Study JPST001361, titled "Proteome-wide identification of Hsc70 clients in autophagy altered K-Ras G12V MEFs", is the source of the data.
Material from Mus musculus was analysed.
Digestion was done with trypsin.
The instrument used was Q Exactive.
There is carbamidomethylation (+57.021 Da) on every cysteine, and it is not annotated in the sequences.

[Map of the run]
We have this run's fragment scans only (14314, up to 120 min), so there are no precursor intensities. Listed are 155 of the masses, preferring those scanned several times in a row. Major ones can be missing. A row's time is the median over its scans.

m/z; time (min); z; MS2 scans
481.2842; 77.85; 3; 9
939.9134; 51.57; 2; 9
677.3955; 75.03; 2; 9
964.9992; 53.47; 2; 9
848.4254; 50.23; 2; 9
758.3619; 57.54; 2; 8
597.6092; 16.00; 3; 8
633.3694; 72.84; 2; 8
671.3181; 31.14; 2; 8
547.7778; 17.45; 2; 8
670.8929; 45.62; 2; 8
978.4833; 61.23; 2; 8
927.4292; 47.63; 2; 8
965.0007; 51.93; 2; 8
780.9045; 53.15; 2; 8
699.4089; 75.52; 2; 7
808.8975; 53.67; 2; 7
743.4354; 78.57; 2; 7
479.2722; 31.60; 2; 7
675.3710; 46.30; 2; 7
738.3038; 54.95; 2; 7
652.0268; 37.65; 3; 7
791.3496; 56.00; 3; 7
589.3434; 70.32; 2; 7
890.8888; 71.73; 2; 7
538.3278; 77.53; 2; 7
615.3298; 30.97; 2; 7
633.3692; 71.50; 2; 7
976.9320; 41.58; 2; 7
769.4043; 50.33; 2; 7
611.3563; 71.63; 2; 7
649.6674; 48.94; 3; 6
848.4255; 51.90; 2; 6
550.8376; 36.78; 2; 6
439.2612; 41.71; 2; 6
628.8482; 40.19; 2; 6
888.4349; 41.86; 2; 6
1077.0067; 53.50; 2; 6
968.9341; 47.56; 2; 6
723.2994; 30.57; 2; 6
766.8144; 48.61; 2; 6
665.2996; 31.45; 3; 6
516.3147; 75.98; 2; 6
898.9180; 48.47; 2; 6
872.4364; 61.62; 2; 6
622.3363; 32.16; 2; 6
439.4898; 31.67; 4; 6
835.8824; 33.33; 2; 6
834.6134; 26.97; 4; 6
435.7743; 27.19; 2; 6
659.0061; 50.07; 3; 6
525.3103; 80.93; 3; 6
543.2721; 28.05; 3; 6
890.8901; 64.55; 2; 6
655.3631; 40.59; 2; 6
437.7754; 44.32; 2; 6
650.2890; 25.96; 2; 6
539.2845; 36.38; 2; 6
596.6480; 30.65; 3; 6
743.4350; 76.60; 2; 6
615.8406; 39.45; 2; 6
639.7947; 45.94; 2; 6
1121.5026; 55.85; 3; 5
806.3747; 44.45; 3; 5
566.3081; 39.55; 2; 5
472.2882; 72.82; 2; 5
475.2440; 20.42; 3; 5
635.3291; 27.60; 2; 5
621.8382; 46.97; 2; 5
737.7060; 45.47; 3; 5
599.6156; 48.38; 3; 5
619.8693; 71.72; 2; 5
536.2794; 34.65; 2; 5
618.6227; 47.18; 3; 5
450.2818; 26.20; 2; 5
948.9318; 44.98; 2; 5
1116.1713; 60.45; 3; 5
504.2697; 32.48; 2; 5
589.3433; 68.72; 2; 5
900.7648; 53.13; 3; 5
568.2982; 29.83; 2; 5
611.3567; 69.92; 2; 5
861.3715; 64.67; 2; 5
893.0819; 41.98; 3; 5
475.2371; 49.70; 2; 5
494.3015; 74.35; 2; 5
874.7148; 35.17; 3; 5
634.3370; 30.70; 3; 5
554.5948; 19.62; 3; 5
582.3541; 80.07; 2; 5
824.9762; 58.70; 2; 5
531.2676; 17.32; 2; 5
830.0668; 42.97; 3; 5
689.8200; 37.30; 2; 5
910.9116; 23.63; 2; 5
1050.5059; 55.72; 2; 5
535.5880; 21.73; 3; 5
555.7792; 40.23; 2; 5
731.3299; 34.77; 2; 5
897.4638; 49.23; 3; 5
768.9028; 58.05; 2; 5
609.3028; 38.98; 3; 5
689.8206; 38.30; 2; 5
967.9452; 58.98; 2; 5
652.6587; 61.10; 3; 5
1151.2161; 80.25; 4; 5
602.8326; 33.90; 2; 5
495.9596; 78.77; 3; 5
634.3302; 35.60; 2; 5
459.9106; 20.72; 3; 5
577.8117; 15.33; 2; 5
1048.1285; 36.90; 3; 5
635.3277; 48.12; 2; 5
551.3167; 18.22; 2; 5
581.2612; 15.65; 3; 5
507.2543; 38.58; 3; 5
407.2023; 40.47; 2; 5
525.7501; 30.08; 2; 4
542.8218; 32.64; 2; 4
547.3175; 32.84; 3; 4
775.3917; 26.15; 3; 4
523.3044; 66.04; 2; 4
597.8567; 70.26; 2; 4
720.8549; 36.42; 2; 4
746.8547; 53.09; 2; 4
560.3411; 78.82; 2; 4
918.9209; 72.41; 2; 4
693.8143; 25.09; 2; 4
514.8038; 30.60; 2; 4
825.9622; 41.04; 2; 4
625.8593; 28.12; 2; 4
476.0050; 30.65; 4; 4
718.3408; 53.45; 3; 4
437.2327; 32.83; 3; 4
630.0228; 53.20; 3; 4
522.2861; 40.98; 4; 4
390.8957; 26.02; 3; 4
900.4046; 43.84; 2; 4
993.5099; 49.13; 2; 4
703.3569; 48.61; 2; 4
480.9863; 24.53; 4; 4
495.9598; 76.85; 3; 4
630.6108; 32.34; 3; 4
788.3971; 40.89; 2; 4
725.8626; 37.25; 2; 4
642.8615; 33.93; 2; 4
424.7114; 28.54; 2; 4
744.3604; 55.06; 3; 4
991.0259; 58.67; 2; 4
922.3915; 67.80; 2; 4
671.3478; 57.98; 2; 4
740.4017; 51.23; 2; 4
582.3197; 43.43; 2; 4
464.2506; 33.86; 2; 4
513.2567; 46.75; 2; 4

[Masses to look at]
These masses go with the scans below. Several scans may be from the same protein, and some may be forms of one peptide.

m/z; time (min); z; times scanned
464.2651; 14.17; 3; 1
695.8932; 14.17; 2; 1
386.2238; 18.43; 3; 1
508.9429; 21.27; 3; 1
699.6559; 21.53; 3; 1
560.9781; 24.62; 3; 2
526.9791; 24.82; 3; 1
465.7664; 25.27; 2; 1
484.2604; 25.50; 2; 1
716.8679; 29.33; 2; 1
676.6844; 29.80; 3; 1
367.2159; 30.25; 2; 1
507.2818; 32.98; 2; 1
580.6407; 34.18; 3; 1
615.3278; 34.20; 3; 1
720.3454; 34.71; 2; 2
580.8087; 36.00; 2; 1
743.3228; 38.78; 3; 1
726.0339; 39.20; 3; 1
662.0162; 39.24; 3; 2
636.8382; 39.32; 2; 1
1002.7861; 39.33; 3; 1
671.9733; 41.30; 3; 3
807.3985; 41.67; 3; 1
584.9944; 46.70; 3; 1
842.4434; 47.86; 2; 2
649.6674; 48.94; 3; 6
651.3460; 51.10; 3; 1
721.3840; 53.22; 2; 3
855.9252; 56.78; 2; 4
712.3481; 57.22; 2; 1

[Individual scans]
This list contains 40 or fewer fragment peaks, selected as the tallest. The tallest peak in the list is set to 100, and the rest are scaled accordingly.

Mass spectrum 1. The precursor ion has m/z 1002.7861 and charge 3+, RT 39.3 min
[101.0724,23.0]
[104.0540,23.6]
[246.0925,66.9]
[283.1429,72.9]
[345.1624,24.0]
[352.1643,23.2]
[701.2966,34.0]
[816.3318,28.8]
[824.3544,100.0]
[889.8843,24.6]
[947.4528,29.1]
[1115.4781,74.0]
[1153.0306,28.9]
Rank 1: MNVCVSKQPAIMPGQSYGLEDGSCSYK 90%
From: Heterogeneous nuclear ribonucleoprotein L (Hnrnpl, Q8R081)
Matched peaks: 701.2966 y6, 816.3318 y7, 1115.4781 y10, 824.3544 y15^2, 889.8843 y16^2, 246.0925 b2, 345.1624 b3, 947.4528 b8, 283.1429 internal PGQ, 101.0724 imm Q, 104.0540 imm M

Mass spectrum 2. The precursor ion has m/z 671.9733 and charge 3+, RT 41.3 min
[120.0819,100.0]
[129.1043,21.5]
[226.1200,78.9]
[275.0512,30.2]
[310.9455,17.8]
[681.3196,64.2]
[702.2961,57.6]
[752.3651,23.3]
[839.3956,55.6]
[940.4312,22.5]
Rank 1: DKDDDLPQFTSAGESFNK 90%
From: Cytosol aminopeptidase (Lap3, Q9CPY7)
Matched peaks: 681.3196 y6, 752.3651 y7, 839.3956 y8, 940.4312 y9, 702.2961 b6, 129.1043 y1-H2O, 226.1200 b2-H2O, 120.0819 imm F

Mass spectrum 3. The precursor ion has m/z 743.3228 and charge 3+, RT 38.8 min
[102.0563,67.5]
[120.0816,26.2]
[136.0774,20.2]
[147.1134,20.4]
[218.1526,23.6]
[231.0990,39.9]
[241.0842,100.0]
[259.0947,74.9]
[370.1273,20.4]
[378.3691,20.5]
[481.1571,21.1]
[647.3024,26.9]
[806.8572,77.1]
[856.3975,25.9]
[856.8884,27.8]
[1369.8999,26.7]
Rank 1: EEEEVGFDWSDRNTNMAAK 90%
From: Plectin (Plec, Q9QXS1)
Matched peaks: 147.1134 y1, 218.1526 y2, 647.3024 y11^2, 806.8572 y14^2, 856.3975 y15^2, 259.0947 b2, 241.0842 b2-H2O, 370.1273 b3-H2O, 102.0563 a1, 231.0990 a2, 120.0816 imm F

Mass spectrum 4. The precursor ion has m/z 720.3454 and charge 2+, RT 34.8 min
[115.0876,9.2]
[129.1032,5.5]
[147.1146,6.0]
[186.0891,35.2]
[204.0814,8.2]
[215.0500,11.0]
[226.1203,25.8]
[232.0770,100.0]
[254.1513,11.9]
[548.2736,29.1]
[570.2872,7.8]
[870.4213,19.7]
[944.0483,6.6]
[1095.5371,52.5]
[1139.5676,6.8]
Rank 1: ACIPQSFTVDSSK 90%
From: Filamin-B (Flnb, Q80X90)
Matched peaks: 147.1146 y1, 870.4213 y8, 1095.5371 y10, 548.2736 y10^2, 232.0770 b2, 129.1032 y1-H2O, 204.0814 a2, 226.1203 internal PQ

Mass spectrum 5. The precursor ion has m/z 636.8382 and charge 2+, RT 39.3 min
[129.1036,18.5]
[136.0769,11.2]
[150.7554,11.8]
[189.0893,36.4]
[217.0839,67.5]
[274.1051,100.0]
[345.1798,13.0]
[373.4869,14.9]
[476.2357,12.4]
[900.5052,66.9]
Rank 1: SEGVPTILEEAK 90%
From: Protein diaphanous homolog 1 (Diaph1, O08808)
Matched peaks: 476.2357 y4, 900.5052 y8, 217.0839 b2, 274.1051 b3, 129.1036 y1-H2O, 189.0893 a2

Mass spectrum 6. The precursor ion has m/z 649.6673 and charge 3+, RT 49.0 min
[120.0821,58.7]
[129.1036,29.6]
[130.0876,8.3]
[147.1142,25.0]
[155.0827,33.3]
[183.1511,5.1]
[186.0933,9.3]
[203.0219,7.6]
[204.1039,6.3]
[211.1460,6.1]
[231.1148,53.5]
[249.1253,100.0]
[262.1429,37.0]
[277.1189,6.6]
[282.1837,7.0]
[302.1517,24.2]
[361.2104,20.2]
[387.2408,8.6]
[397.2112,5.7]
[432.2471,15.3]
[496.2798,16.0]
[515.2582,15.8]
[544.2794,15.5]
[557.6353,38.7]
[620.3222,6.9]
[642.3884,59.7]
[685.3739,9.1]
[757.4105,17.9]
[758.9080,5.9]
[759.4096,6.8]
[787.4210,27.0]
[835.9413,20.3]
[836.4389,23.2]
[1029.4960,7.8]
Rank 1: EFPGFLENQKDPLAVDK 99%
From: Protein S100-A10 (S100a10, P08207)
Matched peaks: 147.1142 y1, 262.1429 y2, 361.2104 y3, 432.2471 y4, 642.3884 y6, 757.4105 y7, 685.3739 y12^2, 758.9080 y13^2, 787.4210 y14^2, 835.9413 y15^2, 557.6353 y15^3, 277.1189 b2, 129.1036 y1-H2O, 130.0876 y1-NH3, 620.3222 y11-NH3^2, 249.1253 a2, 155.0827 internal PG, 183.1511 internal PL-CO, 211.1460 internal PL, 282.1837 internal PLA, 302.1517 internal FPG, 397.2112 internal DPLA, 496.2798 internal PLAVD, 544.2794 internal PGFLE, 120.0821 imm F, 759.4096 y13^2 iso1, 836.4389 y15^2 iso1

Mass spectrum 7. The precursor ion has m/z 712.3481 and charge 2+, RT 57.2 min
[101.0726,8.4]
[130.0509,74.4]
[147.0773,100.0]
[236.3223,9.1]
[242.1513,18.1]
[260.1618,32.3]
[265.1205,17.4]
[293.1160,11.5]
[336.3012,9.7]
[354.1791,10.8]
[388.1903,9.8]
Rank 1: EYLQMLQNGSLQ 90%
From: Cysteine--tRNA ligase, cytoplasmic (Cars1, Q9ER72)
Matched peaks: 147.0773 y1, 260.1618 y2, 293.1160 b2, 130.0509 y1-NH3, 242.1513 y2-H2O, 388.1903 b3-H2O, 265.1205 a2

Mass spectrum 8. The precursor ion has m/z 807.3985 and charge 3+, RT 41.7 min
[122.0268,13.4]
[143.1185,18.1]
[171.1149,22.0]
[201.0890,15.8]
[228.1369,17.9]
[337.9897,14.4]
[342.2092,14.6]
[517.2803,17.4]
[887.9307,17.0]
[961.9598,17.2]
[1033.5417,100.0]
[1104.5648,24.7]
Rank 1: GLGAAEFGGAAGEVEAPGETFAQRK 60%
From: Polymerase (RNA) II (DNA directed) polypeptide M (Polr2m, A0A3B2WBC6), if the peptide is right
Matched peaks: 1033.5417 y9, 517.2803 y9^2, 1104.5648 y10, 887.9307 y18^2, 171.1149 b2, 228.1369 b3, 143.1185 a2, 201.0890 internal AE

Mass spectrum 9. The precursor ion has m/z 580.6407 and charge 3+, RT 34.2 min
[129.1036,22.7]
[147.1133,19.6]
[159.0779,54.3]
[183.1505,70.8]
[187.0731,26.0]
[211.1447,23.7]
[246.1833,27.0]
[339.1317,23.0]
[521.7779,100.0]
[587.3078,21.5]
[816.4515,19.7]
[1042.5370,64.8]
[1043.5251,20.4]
Rank 1: DASTIPIPETKPEDVK 90%
From: High mobility group nucleosome-binding domain-containing protein 5 (Hmgn5, Q9JL35)
Matched peaks: 147.1133 y1, 246.1833 y2, 587.3078 y5, 816.4515 y7, 1042.5370 y9, 521.7779 y9^2, 187.0731 b2, 129.1036 y1-H2O, 159.0779 a2, 183.1505 internal IP-CO, 211.1447 internal IP

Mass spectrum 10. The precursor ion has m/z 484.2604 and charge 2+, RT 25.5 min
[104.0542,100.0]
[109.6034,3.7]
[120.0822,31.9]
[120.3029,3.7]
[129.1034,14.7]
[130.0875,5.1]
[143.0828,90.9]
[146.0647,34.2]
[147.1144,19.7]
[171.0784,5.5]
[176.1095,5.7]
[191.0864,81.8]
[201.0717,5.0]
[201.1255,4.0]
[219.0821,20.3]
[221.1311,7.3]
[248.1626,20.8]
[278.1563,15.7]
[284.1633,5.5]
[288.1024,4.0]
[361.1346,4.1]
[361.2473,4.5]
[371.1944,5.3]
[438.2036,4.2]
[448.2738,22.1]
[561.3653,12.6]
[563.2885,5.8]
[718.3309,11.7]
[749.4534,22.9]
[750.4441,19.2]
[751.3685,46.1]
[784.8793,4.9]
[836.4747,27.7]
Rank 1: MSSTLSLTK 99%
Matched peaks: 147.1144 y1, 248.1626 y2, 361.2473 y3, 448.2738 y4, 561.3653 y5, 749.4534 y7, 836.4747 y8, 219.0821 b2, 129.1034 y1-H2O, 130.0875 y1-NH3, 201.0717 b2-H2O, 288.1024 b3-H2O, 191.0864 a2, 201.1255 internal LS, 104.0542 imm M

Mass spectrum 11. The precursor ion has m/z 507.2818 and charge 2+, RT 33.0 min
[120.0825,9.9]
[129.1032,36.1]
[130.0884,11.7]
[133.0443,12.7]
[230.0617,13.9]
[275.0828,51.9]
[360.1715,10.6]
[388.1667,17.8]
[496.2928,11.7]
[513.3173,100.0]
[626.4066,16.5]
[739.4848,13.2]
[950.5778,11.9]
Rank 1: LGCGLGPLAR 60%
From: Leucine-rich repeats and immunoglobulin-like domains protein 2 (Lrig2, Q52KR2), if the peptide is right
Matched peaks: 513.3173 y5, 626.4066 y6, 388.1667 b4, 496.2928 y5-NH3, 360.1715 a4, 275.0828 internal GCG, 133.0443 imm C(cam)

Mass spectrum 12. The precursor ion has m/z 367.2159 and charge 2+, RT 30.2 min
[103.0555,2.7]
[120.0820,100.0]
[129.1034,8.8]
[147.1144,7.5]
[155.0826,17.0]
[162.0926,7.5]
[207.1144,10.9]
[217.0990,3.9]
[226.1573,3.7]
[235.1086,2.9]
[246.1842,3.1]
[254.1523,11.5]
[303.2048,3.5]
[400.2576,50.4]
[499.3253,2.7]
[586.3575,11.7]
Rank 1: FSVPGVK 99%
From: AHNAK nucleoprotein (Ahnak, E9Q616)
Matched peaks: 147.1144 y1, 246.1842 y2, 303.2048 y3, 400.2576 y4, 499.3253 y5, 586.3575 y6, 235.1086 b2, 129.1034 y1-H2O, 217.0990 b2-H2O, 207.1144 a2, 155.0826 internal PG, 254.1523 internal VPG, 120.0820 imm F

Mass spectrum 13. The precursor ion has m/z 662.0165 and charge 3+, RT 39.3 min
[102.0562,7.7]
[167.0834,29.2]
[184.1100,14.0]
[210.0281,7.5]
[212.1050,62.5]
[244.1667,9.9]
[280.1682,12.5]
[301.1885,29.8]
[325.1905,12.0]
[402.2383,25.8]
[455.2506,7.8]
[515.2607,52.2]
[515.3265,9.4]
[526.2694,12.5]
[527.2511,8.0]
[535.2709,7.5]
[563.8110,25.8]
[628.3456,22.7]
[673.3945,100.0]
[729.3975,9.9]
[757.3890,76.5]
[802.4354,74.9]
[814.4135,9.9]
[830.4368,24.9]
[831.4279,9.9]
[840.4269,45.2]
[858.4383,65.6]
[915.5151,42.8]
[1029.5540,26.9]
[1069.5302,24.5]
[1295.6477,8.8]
Rank 1: GSRVDIETPNLEGTLTGPK 99%
From: AHNAK nucleoprotein (Ahnak, E9Q616)
Matched peaks: 244.1667 y2, 301.1885 y3, 402.2383 y4, 515.3265 y5, 673.3945 y7, 802.4354 y8, 915.5151 y9, 1029.5540 y10, 563.8110 y11^2, 515.2607 b5, 628.3456 b6, 757.3890 b7, 858.4383 b8, 1069.5302 b10, 535.2709 b10^2, 840.4269 b8-H2O, 526.2694 b10-H2O^2, 729.3975 a7, 830.4368 a8, 184.1100 internal PN-CO, 212.1050 internal PN, 325.1905 internal PNL, 102.0562 imm E

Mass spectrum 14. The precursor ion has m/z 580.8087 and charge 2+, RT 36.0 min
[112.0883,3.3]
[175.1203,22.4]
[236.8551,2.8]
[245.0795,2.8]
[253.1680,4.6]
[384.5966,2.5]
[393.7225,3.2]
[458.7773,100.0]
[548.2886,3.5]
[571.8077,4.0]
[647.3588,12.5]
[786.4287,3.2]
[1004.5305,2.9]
Rank 1: EDLRVLMER 99%
From: Protein S100-A10 (S100a10, P08207)
Matched peaks: 175.1203 y1, 548.2886 y4, 647.3588 y5, 458.7773 y7^2, 245.0795 b2, 786.4287 y6-NH3, 393.7225 y6-NH3^2, 571.8077 prec-H2O^2, 112.0883 imm R-NH3

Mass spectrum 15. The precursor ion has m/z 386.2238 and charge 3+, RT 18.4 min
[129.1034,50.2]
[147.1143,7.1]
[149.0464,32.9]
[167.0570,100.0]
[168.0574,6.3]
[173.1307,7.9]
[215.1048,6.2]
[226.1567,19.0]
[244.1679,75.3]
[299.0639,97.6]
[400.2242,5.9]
Rank 1: KELVLESNPK 90%
From: DNA repair endonuclease XPF (Ercc4, Q9QZD4)
Matched peaks: 147.1143 y1, 244.1679 y2, 400.2242 b7^2, 129.1034 y1-H2O, 226.1567 y2-H2O

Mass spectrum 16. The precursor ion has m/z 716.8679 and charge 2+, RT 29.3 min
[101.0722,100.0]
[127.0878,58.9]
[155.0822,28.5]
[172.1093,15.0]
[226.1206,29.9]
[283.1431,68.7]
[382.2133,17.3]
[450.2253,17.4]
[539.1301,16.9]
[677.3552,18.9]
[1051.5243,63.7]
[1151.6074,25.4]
Rank 1: GPQVSSSLNLDTSK 90%
From: AHNAK nucleoprotein (Ahnak, E9Q616)
Matched peaks: 450.2253 y4, 677.3552 y6, 155.0822 b2, 283.1431 b3, 382.2133 b4, 127.0878 a2, 226.1206 internal PQ, 101.0722 imm Q

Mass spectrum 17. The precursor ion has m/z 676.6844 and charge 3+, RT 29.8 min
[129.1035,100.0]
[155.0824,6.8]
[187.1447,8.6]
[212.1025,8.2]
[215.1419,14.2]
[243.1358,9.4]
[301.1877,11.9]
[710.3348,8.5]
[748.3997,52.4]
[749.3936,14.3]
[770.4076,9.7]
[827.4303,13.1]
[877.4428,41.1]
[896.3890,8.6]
Rank 1: VKGDLDAAGPNLEGDFKGPK 90%
From: AHNAK nucleoprotein (Ahnak, E9Q616)
Matched peaks: 301.1877 y3, 215.1419 y4^2, 748.3997 y7, 877.4428 y8, 770.4076 b8, 827.4303 b9, 129.1035 y1-H2O, 155.0824 internal GP, 212.1025 internal PN, 243.1358 internal LE

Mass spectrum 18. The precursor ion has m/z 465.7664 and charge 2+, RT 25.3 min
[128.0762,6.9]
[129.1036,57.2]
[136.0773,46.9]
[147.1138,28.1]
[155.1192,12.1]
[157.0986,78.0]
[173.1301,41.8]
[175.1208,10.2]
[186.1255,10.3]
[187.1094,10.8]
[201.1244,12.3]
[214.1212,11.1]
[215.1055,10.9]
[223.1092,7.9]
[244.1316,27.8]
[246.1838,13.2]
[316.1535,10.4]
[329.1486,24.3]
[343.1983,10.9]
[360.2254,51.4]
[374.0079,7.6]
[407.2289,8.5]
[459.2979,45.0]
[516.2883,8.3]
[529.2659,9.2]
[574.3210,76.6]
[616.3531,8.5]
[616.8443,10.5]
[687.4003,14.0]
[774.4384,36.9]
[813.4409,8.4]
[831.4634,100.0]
Rank 1: VGSLDVNVK 99%
From: AHNAK nucleoprotein (Ahnak, E9Q616)
Matched peaks: 147.1138 y1, 246.1838 y2, 360.2254 y3, 459.2979 y4, 574.3210 y5, 687.4003 y6, 774.4384 y7, 831.4634 y8, 157.0986 b2, 244.1316 b3, 343.1983 y3-NH3, 813.4409 y8-H2O, 407.2289 y8-H2O^2, 129.1036 a2, 173.1301 internal SL-CO, 186.1255 internal VN-CO, 187.1094 internal DV-CO, 201.1244 internal SL, 214.1212 internal VN, 215.1055 internal DV, 316.1535 internal SLD, 329.1486 internal DVN

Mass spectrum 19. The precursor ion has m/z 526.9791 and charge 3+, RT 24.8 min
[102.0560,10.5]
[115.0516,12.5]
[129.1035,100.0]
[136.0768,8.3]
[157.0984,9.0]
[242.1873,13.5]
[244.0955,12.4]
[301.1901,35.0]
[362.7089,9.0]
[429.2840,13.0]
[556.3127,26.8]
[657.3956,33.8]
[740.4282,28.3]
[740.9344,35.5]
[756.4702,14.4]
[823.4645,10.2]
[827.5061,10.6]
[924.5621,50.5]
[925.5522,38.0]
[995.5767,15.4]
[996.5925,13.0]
Rank 1: VGGEIKAPAVDIKGPK 99%
From: AHNAK nucleoprotein (Ahnak, E9Q616)
Matched peaks: 301.1901 y3, 429.2840 y4, 657.3956 y6, 756.4702 y7, 827.5061 y8, 924.5621 y9, 995.5767 y10, 740.4282 y15^2, 157.0984 b2, 823.4645 b9, 129.1035 a2, 115.0516 internal GG, 242.1873 internal IK, 244.0955 internal GGE, 102.0560 imm E, 740.9344 y15^2 iso1

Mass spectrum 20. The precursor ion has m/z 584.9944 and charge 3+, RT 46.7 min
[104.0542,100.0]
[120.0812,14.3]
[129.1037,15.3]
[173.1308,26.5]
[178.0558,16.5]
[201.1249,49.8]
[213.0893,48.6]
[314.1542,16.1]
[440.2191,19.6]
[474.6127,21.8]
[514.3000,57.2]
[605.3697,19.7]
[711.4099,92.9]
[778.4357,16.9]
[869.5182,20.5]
Rank 1: ISMPDLNLNLKGPNVK 90%
From: AHNAK nucleoprotein (Ahnak, E9Q616)
Matched peaks: 514.3000 y5, 869.5182 y8, 605.3697 y11^2, 711.4099 y13^2, 474.6127 y13^3, 201.1249 b2, 129.1037 y1-H2O, 314.1542 b3-H2O, 173.1308 a2, 213.0893 internal PD, 104.0542 imm M

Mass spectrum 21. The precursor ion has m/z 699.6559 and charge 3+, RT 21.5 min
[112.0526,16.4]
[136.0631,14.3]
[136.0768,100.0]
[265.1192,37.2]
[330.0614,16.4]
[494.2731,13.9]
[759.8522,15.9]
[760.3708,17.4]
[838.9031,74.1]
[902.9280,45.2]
Rank 1: YEQGTGCWQGPNRSTTVR 60%
From: Glucosidase 2 subunit beta (Prkcsh, O08795), if the peptide is right
Matched peaks: 494.2731 y9^2, 759.8522 y13^2, 838.9031 y15^2, 902.9280 y16^2, 265.1192 a2, 136.0768 imm Y

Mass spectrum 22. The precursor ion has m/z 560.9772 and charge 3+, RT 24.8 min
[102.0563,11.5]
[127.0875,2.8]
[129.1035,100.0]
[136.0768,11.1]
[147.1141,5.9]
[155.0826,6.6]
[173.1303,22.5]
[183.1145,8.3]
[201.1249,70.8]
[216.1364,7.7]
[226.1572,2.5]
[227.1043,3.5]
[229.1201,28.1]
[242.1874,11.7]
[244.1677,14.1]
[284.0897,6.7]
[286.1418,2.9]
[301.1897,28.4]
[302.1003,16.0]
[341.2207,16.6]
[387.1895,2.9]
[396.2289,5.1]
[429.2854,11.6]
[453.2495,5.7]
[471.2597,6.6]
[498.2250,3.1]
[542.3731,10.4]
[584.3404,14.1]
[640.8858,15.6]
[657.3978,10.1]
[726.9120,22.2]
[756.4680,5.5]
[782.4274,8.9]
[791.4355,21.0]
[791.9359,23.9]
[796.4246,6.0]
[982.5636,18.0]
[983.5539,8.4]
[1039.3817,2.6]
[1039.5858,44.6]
Rank 1: VEGDIKGPEVDIKGPK 50%; VEGDLKGPEVDIKGPK 50%
These differ only by I and L, which have the same mass.
From: AHNAK nucleoprotein (Ahnak, E9Q616)
Matched peaks for the first candidate: 147.1141 y1, 244.1677 y2, 301.1897 y3, 429.2854 y4, 542.3731 y5, 657.3978 y6, 756.4680 y7, 982.5636 y9, 1039.5858 y10, 584.3404 y11^2, 640.8858 y12^2, 726.9120 y14^2, 791.4355 y15^2, 229.1201 b2, 286.1418 b3, 796.4246 b8, 129.1035 y1-H2O, 226.1572 y2-H2O, 782.4274 y15-H2O^2, 201.1249 a2, 127.0875 internal GP-CO, 155.0826 internal GP, 227.1043 internal PE, 242.1874 internal IK, 284.0897 internal EGD-H2O, 302.1003 internal EGD, 102.0563 imm E, 791.9359 y15^2 iso1

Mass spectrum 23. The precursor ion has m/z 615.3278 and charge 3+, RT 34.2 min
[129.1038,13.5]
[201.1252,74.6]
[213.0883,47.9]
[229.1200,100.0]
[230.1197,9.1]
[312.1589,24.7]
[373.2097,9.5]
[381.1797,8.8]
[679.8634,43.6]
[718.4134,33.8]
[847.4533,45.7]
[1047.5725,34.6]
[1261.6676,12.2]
Rank 1: VEVSAPDVSIEGSEGKLK 90%
From: AHNAK nucleoprotein (Ahnak, E9Q616)
Matched peaks: 718.4134 y7, 847.4533 y8, 1047.5725 y10, 1261.6676 y12, 679.8634 y13^2, 229.1200 b2, 129.1038 y1-H2O, 201.1252 a2, 213.0883 internal PD, 312.1589 internal PDV

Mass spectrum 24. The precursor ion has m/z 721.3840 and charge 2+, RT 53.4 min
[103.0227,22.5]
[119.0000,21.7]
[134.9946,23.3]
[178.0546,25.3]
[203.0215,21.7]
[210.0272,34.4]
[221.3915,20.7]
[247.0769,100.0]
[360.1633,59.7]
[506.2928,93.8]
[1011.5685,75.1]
Rank 1: MDLAPPEDVLLTK 90%
From: Microtubule-associated protein 4 (Map4, P27546)
Matched peaks: 1011.5685 y9, 506.2928 y9^2, 247.0769 b2, 360.1633 b3

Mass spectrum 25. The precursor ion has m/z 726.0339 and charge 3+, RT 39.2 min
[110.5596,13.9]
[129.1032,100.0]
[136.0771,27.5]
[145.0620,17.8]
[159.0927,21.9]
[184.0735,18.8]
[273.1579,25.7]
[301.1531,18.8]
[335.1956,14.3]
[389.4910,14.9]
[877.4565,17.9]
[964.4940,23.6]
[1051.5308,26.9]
Rank 1: GSGVEWKGPQVSSSLNLDTSK 90%
From: AHNAK nucleoprotein (Ahnak, E9Q616)
Matched peaks: 335.1956 y3, 877.4565 y8, 964.4940 y9, 1051.5308 y10, 145.0620 b2, 301.1531 b4, 129.1032 y1-H2O, 159.0927 y3-H2O^2, 184.0735 b3-H2O, 273.1579 a4

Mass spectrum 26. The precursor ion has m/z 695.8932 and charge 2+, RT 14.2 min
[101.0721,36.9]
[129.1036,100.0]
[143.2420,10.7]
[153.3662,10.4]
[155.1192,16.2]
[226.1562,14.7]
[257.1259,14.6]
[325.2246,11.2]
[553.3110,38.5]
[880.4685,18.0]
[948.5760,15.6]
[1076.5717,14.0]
Rank 1: GAQAPKGAQAPVKAP 90%
From: Large ribosomal subunit protein eL29 (Rpl29, P47915)
Matched peaks: 257.1259 b3, 553.3110 b6, 880.4685 b10, 1076.5717 b12, 101.0721 a2, 226.1562 internal PK, 325.2246 internal PVK

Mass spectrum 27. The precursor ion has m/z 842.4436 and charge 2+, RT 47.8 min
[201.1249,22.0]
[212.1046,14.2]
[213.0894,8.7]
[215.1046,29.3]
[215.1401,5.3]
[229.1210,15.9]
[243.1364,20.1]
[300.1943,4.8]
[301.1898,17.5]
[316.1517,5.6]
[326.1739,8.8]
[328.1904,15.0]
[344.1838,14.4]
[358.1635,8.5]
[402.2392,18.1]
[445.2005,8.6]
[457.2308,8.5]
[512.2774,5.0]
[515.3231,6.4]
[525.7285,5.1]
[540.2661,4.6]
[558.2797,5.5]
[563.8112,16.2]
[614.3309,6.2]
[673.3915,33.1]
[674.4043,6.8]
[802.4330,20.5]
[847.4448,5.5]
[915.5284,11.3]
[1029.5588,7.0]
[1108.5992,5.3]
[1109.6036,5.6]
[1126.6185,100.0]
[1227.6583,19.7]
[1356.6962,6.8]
Compared with scan 13, the neutral mass is about 300.16 Da lighter. The peaks in common include that scan's y3, y4, y5, y7, y8, y9, y10 and y11^2. Moved by the same mass: that scan's b5 to 215.1046 (b2 here), b6 to 328.1904 (b3 here), b7 to 457.2308 (b4 here), b8 to 558.2797 (b5 here).
Rank 1: VDIETPNLEGTLTGPK 99%
From: AHNAK nucleoprotein (Ahnak, E9Q616)
Matched peaks: 301.1898 y3, 402.2392 y4, 515.3231 y5, 673.3915 y7, 802.4330 y8, 915.5284 y9, 1029.5588 y10, 1126.6185 y11, 563.8112 y11^2, 1227.6583 y12, 614.3309 y12^2, 1356.6962 y13, 215.1046 b2, 328.1904 b3, 457.2308 b4, 558.2797 b5, 1108.5992 y11-H2O, 1109.6036 y11-NH3, 540.2661 b5-H2O, 300.1943 a3, 201.1249 internal DI-CO, 212.1046 internal PN, 215.1401 internal TL, 229.1210 internal DI, 243.1364 internal IE, 326.1739 internal IET-H2O, 344.1838 internal IET, 358.1635 internal DIE

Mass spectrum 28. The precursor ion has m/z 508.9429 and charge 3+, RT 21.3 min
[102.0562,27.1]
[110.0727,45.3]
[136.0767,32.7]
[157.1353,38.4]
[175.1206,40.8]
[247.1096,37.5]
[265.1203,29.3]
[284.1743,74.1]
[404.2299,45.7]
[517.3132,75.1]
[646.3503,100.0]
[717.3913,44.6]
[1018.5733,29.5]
Rank 1: LAQGHTTVAELTQR 90%
From: Plectin (Plec, Q9QXS1)
Matched peaks: 175.1206 y1, 404.2299 y3, 517.3132 y4, 646.3503 y5, 717.3913 y6, 1018.5733 y9, 157.1353 a2, 102.0562 imm E, 110.0727 imm H

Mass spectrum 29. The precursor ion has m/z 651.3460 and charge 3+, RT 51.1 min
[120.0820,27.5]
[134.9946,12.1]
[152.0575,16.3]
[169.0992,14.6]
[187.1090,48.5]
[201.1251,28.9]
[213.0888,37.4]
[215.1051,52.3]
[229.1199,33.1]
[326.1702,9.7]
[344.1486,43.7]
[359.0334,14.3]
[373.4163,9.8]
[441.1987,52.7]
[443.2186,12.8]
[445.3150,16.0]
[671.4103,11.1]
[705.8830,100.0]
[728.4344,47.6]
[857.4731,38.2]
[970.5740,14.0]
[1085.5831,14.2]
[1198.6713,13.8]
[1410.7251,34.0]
Rank 1: VDIDVPDLDIEGPEGKLK 99%
From: AHNAK nucleoprotein (Ahnak, E9Q616)
Matched peaks: 445.3150 y4, 671.4103 y6, 728.4344 y7, 857.4731 y8, 970.5740 y9, 1085.5831 y10, 1198.6713 y11, 1410.7251 y13, 705.8830 y13^2, 215.1051 b2, 443.2186 b4, 187.1090 a2, 201.1251 internal DI-CO, 213.0888 internal PD, 229.1199 internal DI, 326.1702 internal PDL, 344.1486 internal DID, 441.1987 internal PDLD

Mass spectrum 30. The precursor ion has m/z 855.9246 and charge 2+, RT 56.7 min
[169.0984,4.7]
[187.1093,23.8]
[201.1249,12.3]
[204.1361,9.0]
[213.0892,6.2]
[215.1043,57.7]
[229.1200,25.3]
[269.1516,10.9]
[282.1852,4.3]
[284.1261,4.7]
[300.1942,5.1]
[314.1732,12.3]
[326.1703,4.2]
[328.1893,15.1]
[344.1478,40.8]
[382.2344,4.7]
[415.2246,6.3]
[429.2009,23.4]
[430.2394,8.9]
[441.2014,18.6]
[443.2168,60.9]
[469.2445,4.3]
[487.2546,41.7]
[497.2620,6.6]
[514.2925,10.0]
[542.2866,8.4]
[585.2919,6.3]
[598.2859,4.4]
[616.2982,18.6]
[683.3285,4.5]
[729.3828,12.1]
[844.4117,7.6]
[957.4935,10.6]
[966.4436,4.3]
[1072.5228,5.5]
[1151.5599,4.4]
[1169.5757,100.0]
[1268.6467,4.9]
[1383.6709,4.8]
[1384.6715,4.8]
Against scan 29, this peptide measures about 241.18 Da lighter. The peaks in common include scan 29's b2 and b4. Shifted by that mass: that scan's y4 to 204.1361 (y2 here), y7 to 487.2546 (y5 here), y8 to 616.2982 (y6 here), y9 to 729.3828 (y7 here), y10 to 844.4117 (y8 here).
Rank 1: VDIDVPDLDIEGPEGK 99%
From: AHNAK nucleoprotein (Ahnak, E9Q616)
Matched peaks: 204.1361 y2, 487.2546 y5, 616.2982 y6, 729.3828 y7, 844.4117 y8, 957.4935 y9, 1072.5228 y10, 1169.5757 y11, 585.2919 y11^2, 1268.6467 y12, 1383.6709 y13, 215.1043 b2, 328.1893 b3, 443.2168 b4, 542.2866 b5, 469.2445 y5-H2O, 598.2859 y6-H2O, 1151.5599 y11-H2O, 683.3285 y13-H2O^2, 187.1093 a2, 300.1942 a3, 415.2246 a4, 514.2925 a5, 201.1249 internal DI-CO, 213.0892 internal PD, 229.1200 internal DI, 284.1261 internal EGP, 344.1478 internal DID, 441.2014 internal PDLD, 1384.6715 y13 iso1

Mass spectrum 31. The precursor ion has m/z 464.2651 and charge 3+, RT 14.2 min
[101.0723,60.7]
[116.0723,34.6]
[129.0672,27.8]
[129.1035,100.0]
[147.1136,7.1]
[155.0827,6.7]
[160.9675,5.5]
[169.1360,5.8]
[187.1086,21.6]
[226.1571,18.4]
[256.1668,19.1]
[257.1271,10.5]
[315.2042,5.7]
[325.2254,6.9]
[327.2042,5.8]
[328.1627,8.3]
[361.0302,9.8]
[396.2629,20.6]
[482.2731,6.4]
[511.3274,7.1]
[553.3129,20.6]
Rank 1: GAQAPKGAQAPVKAP 99%
From: Large ribosomal subunit protein eL29 (Rpl29, P47915)
Matched peaks: 116.0723 y1, 187.1086 y2, 315.2042 y3, 511.3274 y5, 256.1668 y5^2, 129.0672 b2, 257.1271 b3, 328.1627 b4, 553.3129 b6, 396.2629 y4-H2O, 101.0723 a2, 226.1571 internal PK, 325.2254 internal PVK, 482.2731 internal PKGAQ

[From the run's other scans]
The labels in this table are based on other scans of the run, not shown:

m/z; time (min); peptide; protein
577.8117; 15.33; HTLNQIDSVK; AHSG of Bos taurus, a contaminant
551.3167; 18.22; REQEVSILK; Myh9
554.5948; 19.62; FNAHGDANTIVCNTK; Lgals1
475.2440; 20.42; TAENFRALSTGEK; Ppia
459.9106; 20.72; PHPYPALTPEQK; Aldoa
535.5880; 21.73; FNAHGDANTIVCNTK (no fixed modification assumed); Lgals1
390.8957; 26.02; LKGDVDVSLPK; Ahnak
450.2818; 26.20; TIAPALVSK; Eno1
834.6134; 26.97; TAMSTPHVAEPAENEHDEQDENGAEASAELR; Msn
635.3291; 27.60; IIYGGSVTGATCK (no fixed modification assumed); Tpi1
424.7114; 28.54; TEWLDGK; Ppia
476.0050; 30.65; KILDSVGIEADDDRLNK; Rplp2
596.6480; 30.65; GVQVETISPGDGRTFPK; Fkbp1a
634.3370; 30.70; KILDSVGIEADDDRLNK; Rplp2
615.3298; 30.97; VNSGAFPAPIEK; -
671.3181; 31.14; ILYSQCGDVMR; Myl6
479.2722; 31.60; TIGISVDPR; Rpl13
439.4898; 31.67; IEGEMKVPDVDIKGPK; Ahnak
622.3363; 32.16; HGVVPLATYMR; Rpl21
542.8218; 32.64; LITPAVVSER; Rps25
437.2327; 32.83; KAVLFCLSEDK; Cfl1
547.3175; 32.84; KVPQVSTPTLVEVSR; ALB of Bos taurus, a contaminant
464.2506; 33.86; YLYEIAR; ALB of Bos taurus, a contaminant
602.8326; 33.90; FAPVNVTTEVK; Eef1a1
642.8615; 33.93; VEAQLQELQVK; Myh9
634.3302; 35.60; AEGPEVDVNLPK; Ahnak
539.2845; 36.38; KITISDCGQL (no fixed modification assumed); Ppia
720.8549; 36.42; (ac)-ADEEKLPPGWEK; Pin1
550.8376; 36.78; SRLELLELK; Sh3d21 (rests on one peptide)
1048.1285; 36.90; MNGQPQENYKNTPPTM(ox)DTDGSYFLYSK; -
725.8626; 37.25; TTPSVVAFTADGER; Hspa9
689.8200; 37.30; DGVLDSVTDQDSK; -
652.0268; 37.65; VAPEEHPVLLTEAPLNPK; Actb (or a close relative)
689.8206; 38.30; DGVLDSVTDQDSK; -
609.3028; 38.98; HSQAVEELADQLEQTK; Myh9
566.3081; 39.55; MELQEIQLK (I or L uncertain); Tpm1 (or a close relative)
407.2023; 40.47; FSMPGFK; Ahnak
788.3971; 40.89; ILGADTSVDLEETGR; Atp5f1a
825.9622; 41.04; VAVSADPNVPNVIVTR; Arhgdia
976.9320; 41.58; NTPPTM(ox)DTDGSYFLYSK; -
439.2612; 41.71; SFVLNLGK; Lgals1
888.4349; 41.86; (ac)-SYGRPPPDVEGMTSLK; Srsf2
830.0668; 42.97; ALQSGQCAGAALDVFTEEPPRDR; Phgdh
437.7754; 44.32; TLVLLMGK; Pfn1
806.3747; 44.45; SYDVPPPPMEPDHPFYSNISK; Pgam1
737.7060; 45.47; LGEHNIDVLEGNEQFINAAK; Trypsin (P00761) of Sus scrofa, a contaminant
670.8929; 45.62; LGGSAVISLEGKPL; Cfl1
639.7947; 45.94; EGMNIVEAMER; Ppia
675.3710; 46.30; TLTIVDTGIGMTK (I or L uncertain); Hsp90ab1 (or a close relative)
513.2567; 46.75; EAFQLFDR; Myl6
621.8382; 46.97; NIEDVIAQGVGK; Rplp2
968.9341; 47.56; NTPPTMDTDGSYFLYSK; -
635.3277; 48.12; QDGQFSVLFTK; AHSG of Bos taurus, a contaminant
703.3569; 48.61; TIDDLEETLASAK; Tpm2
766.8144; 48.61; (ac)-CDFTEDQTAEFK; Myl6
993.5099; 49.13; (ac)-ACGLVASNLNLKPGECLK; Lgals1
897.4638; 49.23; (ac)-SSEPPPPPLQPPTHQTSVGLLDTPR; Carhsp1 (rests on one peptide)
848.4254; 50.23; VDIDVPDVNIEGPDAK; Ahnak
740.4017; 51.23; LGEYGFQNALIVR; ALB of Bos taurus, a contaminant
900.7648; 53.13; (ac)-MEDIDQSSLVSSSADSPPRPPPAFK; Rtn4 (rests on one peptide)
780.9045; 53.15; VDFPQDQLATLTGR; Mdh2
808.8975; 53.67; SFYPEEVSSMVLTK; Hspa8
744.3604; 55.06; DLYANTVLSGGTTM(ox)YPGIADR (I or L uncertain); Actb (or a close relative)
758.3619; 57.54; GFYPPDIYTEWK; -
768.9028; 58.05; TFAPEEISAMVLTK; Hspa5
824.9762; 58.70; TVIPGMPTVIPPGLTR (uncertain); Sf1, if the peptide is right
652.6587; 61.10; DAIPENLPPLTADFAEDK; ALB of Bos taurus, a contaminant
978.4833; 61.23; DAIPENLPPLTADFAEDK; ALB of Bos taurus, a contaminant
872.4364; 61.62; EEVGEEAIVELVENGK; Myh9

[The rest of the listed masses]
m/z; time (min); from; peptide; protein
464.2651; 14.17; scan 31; GAQAPKGAQAPVKAP; Rpl29
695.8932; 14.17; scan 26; GAQAPKGAQAPVKAP; Rpl29
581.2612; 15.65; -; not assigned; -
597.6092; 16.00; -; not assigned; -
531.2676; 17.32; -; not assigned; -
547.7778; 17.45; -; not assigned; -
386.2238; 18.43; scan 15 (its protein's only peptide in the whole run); KELVLESNPK; Ercc4 (rests on one peptide)
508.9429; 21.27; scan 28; LAQGHTTVAELTQR; Plec
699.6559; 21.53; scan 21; YEQGTGCWQGPNRSTTVR (uncertain); Prkcsh, if the peptide is right
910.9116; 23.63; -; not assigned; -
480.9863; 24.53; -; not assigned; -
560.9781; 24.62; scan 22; VEGDIKGPEVDIKGPK (I or L uncertain); Ahnak
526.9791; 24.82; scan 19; VGGEIKAPAVDIKGPK; Ahnak
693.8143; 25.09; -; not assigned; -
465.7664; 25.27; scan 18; VGSLDVNVK; Ahnak
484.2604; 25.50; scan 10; MSSTLSLTK; -
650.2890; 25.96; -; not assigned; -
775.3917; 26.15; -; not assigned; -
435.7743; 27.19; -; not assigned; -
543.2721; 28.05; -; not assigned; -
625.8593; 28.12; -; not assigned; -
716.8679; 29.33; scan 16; GPQVSSSLNLDTSK; Ahnak
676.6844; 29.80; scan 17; VKGDLDAAGPNLEGDFKGPK; Ahnak
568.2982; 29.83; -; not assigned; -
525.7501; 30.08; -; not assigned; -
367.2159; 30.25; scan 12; FSVPGVK; Ahnak
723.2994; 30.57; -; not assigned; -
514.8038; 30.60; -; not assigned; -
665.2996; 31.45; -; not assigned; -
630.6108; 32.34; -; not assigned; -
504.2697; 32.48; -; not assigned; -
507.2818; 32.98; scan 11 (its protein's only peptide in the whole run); LGCGLGPLAR (uncertain); Lrig2, if the peptide is right (rests on one peptide)
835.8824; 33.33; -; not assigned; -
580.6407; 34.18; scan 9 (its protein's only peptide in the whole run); DASTIPIPETKPEDVK; Hmgn5 (rests on one peptide)
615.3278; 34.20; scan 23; VEVSAPDVSIEGSEGKLK; Ahnak
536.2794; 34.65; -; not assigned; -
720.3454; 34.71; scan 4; ACIPQSFTVDSSK; Flnb
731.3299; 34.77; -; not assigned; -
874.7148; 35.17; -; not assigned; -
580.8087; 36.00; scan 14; EDLRVLMER; S100a10
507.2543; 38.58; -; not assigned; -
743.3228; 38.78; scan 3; EEEEVGFDWSDRNTNMAAK; Plec
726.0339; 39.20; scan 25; GSGVEWKGPQVSSSLNLDTSK; Ahnak
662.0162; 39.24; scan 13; GSRVDIETPNLEGTLTGPK; Ahnak
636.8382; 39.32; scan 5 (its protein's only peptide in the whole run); SEGVPTILEEAK; Diaph1 (rests on one peptide)
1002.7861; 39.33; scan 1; MNVCVSKQPAIMPGQSYGLEDGSCSYK; Hnrnpl
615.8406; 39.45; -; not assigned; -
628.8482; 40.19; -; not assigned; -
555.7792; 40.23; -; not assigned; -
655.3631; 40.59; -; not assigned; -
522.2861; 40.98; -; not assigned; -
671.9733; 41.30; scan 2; DKDDDLPQFTSAGESFNK; Lap3
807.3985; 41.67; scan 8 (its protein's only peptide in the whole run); GLGAAEFGGAAGEVEAPGETFAQRK (uncertain); Polr2m, if the peptide is right (rests on one peptide)
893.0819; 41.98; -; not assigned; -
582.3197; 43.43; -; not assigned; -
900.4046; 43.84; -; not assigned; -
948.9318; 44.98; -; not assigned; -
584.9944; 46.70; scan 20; ISMPDLNLNLKGPNVK; Ahnak
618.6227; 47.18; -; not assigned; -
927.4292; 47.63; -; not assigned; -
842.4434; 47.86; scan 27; VDIETPNLEGTLTGPK; Ahnak
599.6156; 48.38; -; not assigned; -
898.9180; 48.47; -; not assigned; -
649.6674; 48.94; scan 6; EFPGFLENQKDPLAVDK; S100a10
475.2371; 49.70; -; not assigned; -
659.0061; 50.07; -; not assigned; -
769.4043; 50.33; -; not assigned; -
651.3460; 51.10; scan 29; VDIDVPDLDIEGPEGKLK; Ahnak
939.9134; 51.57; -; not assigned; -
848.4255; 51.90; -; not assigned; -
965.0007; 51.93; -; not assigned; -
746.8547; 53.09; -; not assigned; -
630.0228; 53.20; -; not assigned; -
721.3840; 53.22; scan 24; MDLAPPEDVLLTK; Map4
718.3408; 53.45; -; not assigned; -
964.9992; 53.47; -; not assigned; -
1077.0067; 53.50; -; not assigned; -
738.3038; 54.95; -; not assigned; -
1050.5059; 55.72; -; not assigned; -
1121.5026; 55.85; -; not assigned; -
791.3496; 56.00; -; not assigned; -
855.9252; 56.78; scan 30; VDIDVPDLDIEGPEGK; Ahnak
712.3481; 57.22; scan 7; EYLQMLQNGSLQ; Cars1
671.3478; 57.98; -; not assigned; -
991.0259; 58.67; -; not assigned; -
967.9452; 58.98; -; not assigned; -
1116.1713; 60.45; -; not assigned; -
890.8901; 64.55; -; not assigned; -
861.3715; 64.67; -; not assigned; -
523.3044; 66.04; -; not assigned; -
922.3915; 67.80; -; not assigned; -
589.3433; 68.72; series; likely an ethoxylated polymer, one of a series 44.026 Da apart in neutral mass; -
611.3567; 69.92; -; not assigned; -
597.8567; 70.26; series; likely an ethoxylated polymer, one of a series 44.026 Da apart in neutral mass; -
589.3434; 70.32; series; likely an ethoxylated polymer, one of a series 44.026 Da apart in neutral mass; -
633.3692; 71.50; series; likely an ethoxylated polymer, one of a series 44.026 Da apart in neutral mass; -
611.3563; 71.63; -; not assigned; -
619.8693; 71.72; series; likely an ethoxylated polymer, one of a series 44.026 Da apart in neutral mass; -
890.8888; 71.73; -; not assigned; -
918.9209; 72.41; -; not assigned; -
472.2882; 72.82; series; likely an ethoxylated polymer, one of a series 44.026 Da apart in neutral mass; -
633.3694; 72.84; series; likely an ethoxylated polymer, one of a series 44.026 Da apart in neutral mass; -
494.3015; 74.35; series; likely an ethoxylated polymer, one of a series 44.026 Da apart in neutral mass; -
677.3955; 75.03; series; likely an ethoxylated polymer, one of a series 44.026 Da apart in neutral mass; -
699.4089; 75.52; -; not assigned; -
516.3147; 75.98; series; likely an ethoxylated polymer, one of a series 44.026 Da apart in neutral mass; -
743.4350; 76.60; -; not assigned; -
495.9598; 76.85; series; likely an ethoxylated polymer, one of a series 44.026 Da apart in neutral mass; -
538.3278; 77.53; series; likely an ethoxylated polymer, one of a series 44.026 Da apart in neutral mass; -
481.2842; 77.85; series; likely an ethoxylated polymer, one of a series 44.026 Da apart in neutral mass; -
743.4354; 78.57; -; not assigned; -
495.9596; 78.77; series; likely an ethoxylated polymer, one of a series 44.026 Da apart in neutral mass; -
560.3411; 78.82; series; likely an ethoxylated polymer, one of a series 44.026 Da apart in neutral mass; -
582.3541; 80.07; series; likely an ethoxylated polymer, one of a series 44.026 Da apart in neutral mass; -
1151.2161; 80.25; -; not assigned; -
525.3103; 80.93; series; likely an ethoxylated polymer, one of a series 44.026 Da apart in neutral mass; -

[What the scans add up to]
- Scans 3 and 28: 2 peptides of Plectin (Plec, Q9QXS1). These scans cover residues 781-799 and 2816-2829 of its 4691 residues.
- Scans 6 and 14: 2 peptides of Protein S100-A10 (S100a10, P08207). These scans cover residues 29-54 of its 97 residues.
- Scans 12, 13, 16, 17, 18, 19, 20, 22, 23, 25, 27, 29 and 30: 13 peptides of AHNAK nucleoprotein (Ahnak, E9Q616). These scans cover residues 255-263, 544-562, 637-643, 784-801, 1597-1612, 1860-1877, 2462-2477, 2947-2962, 3157-3176 and 5365-5385 of its 5656 residues.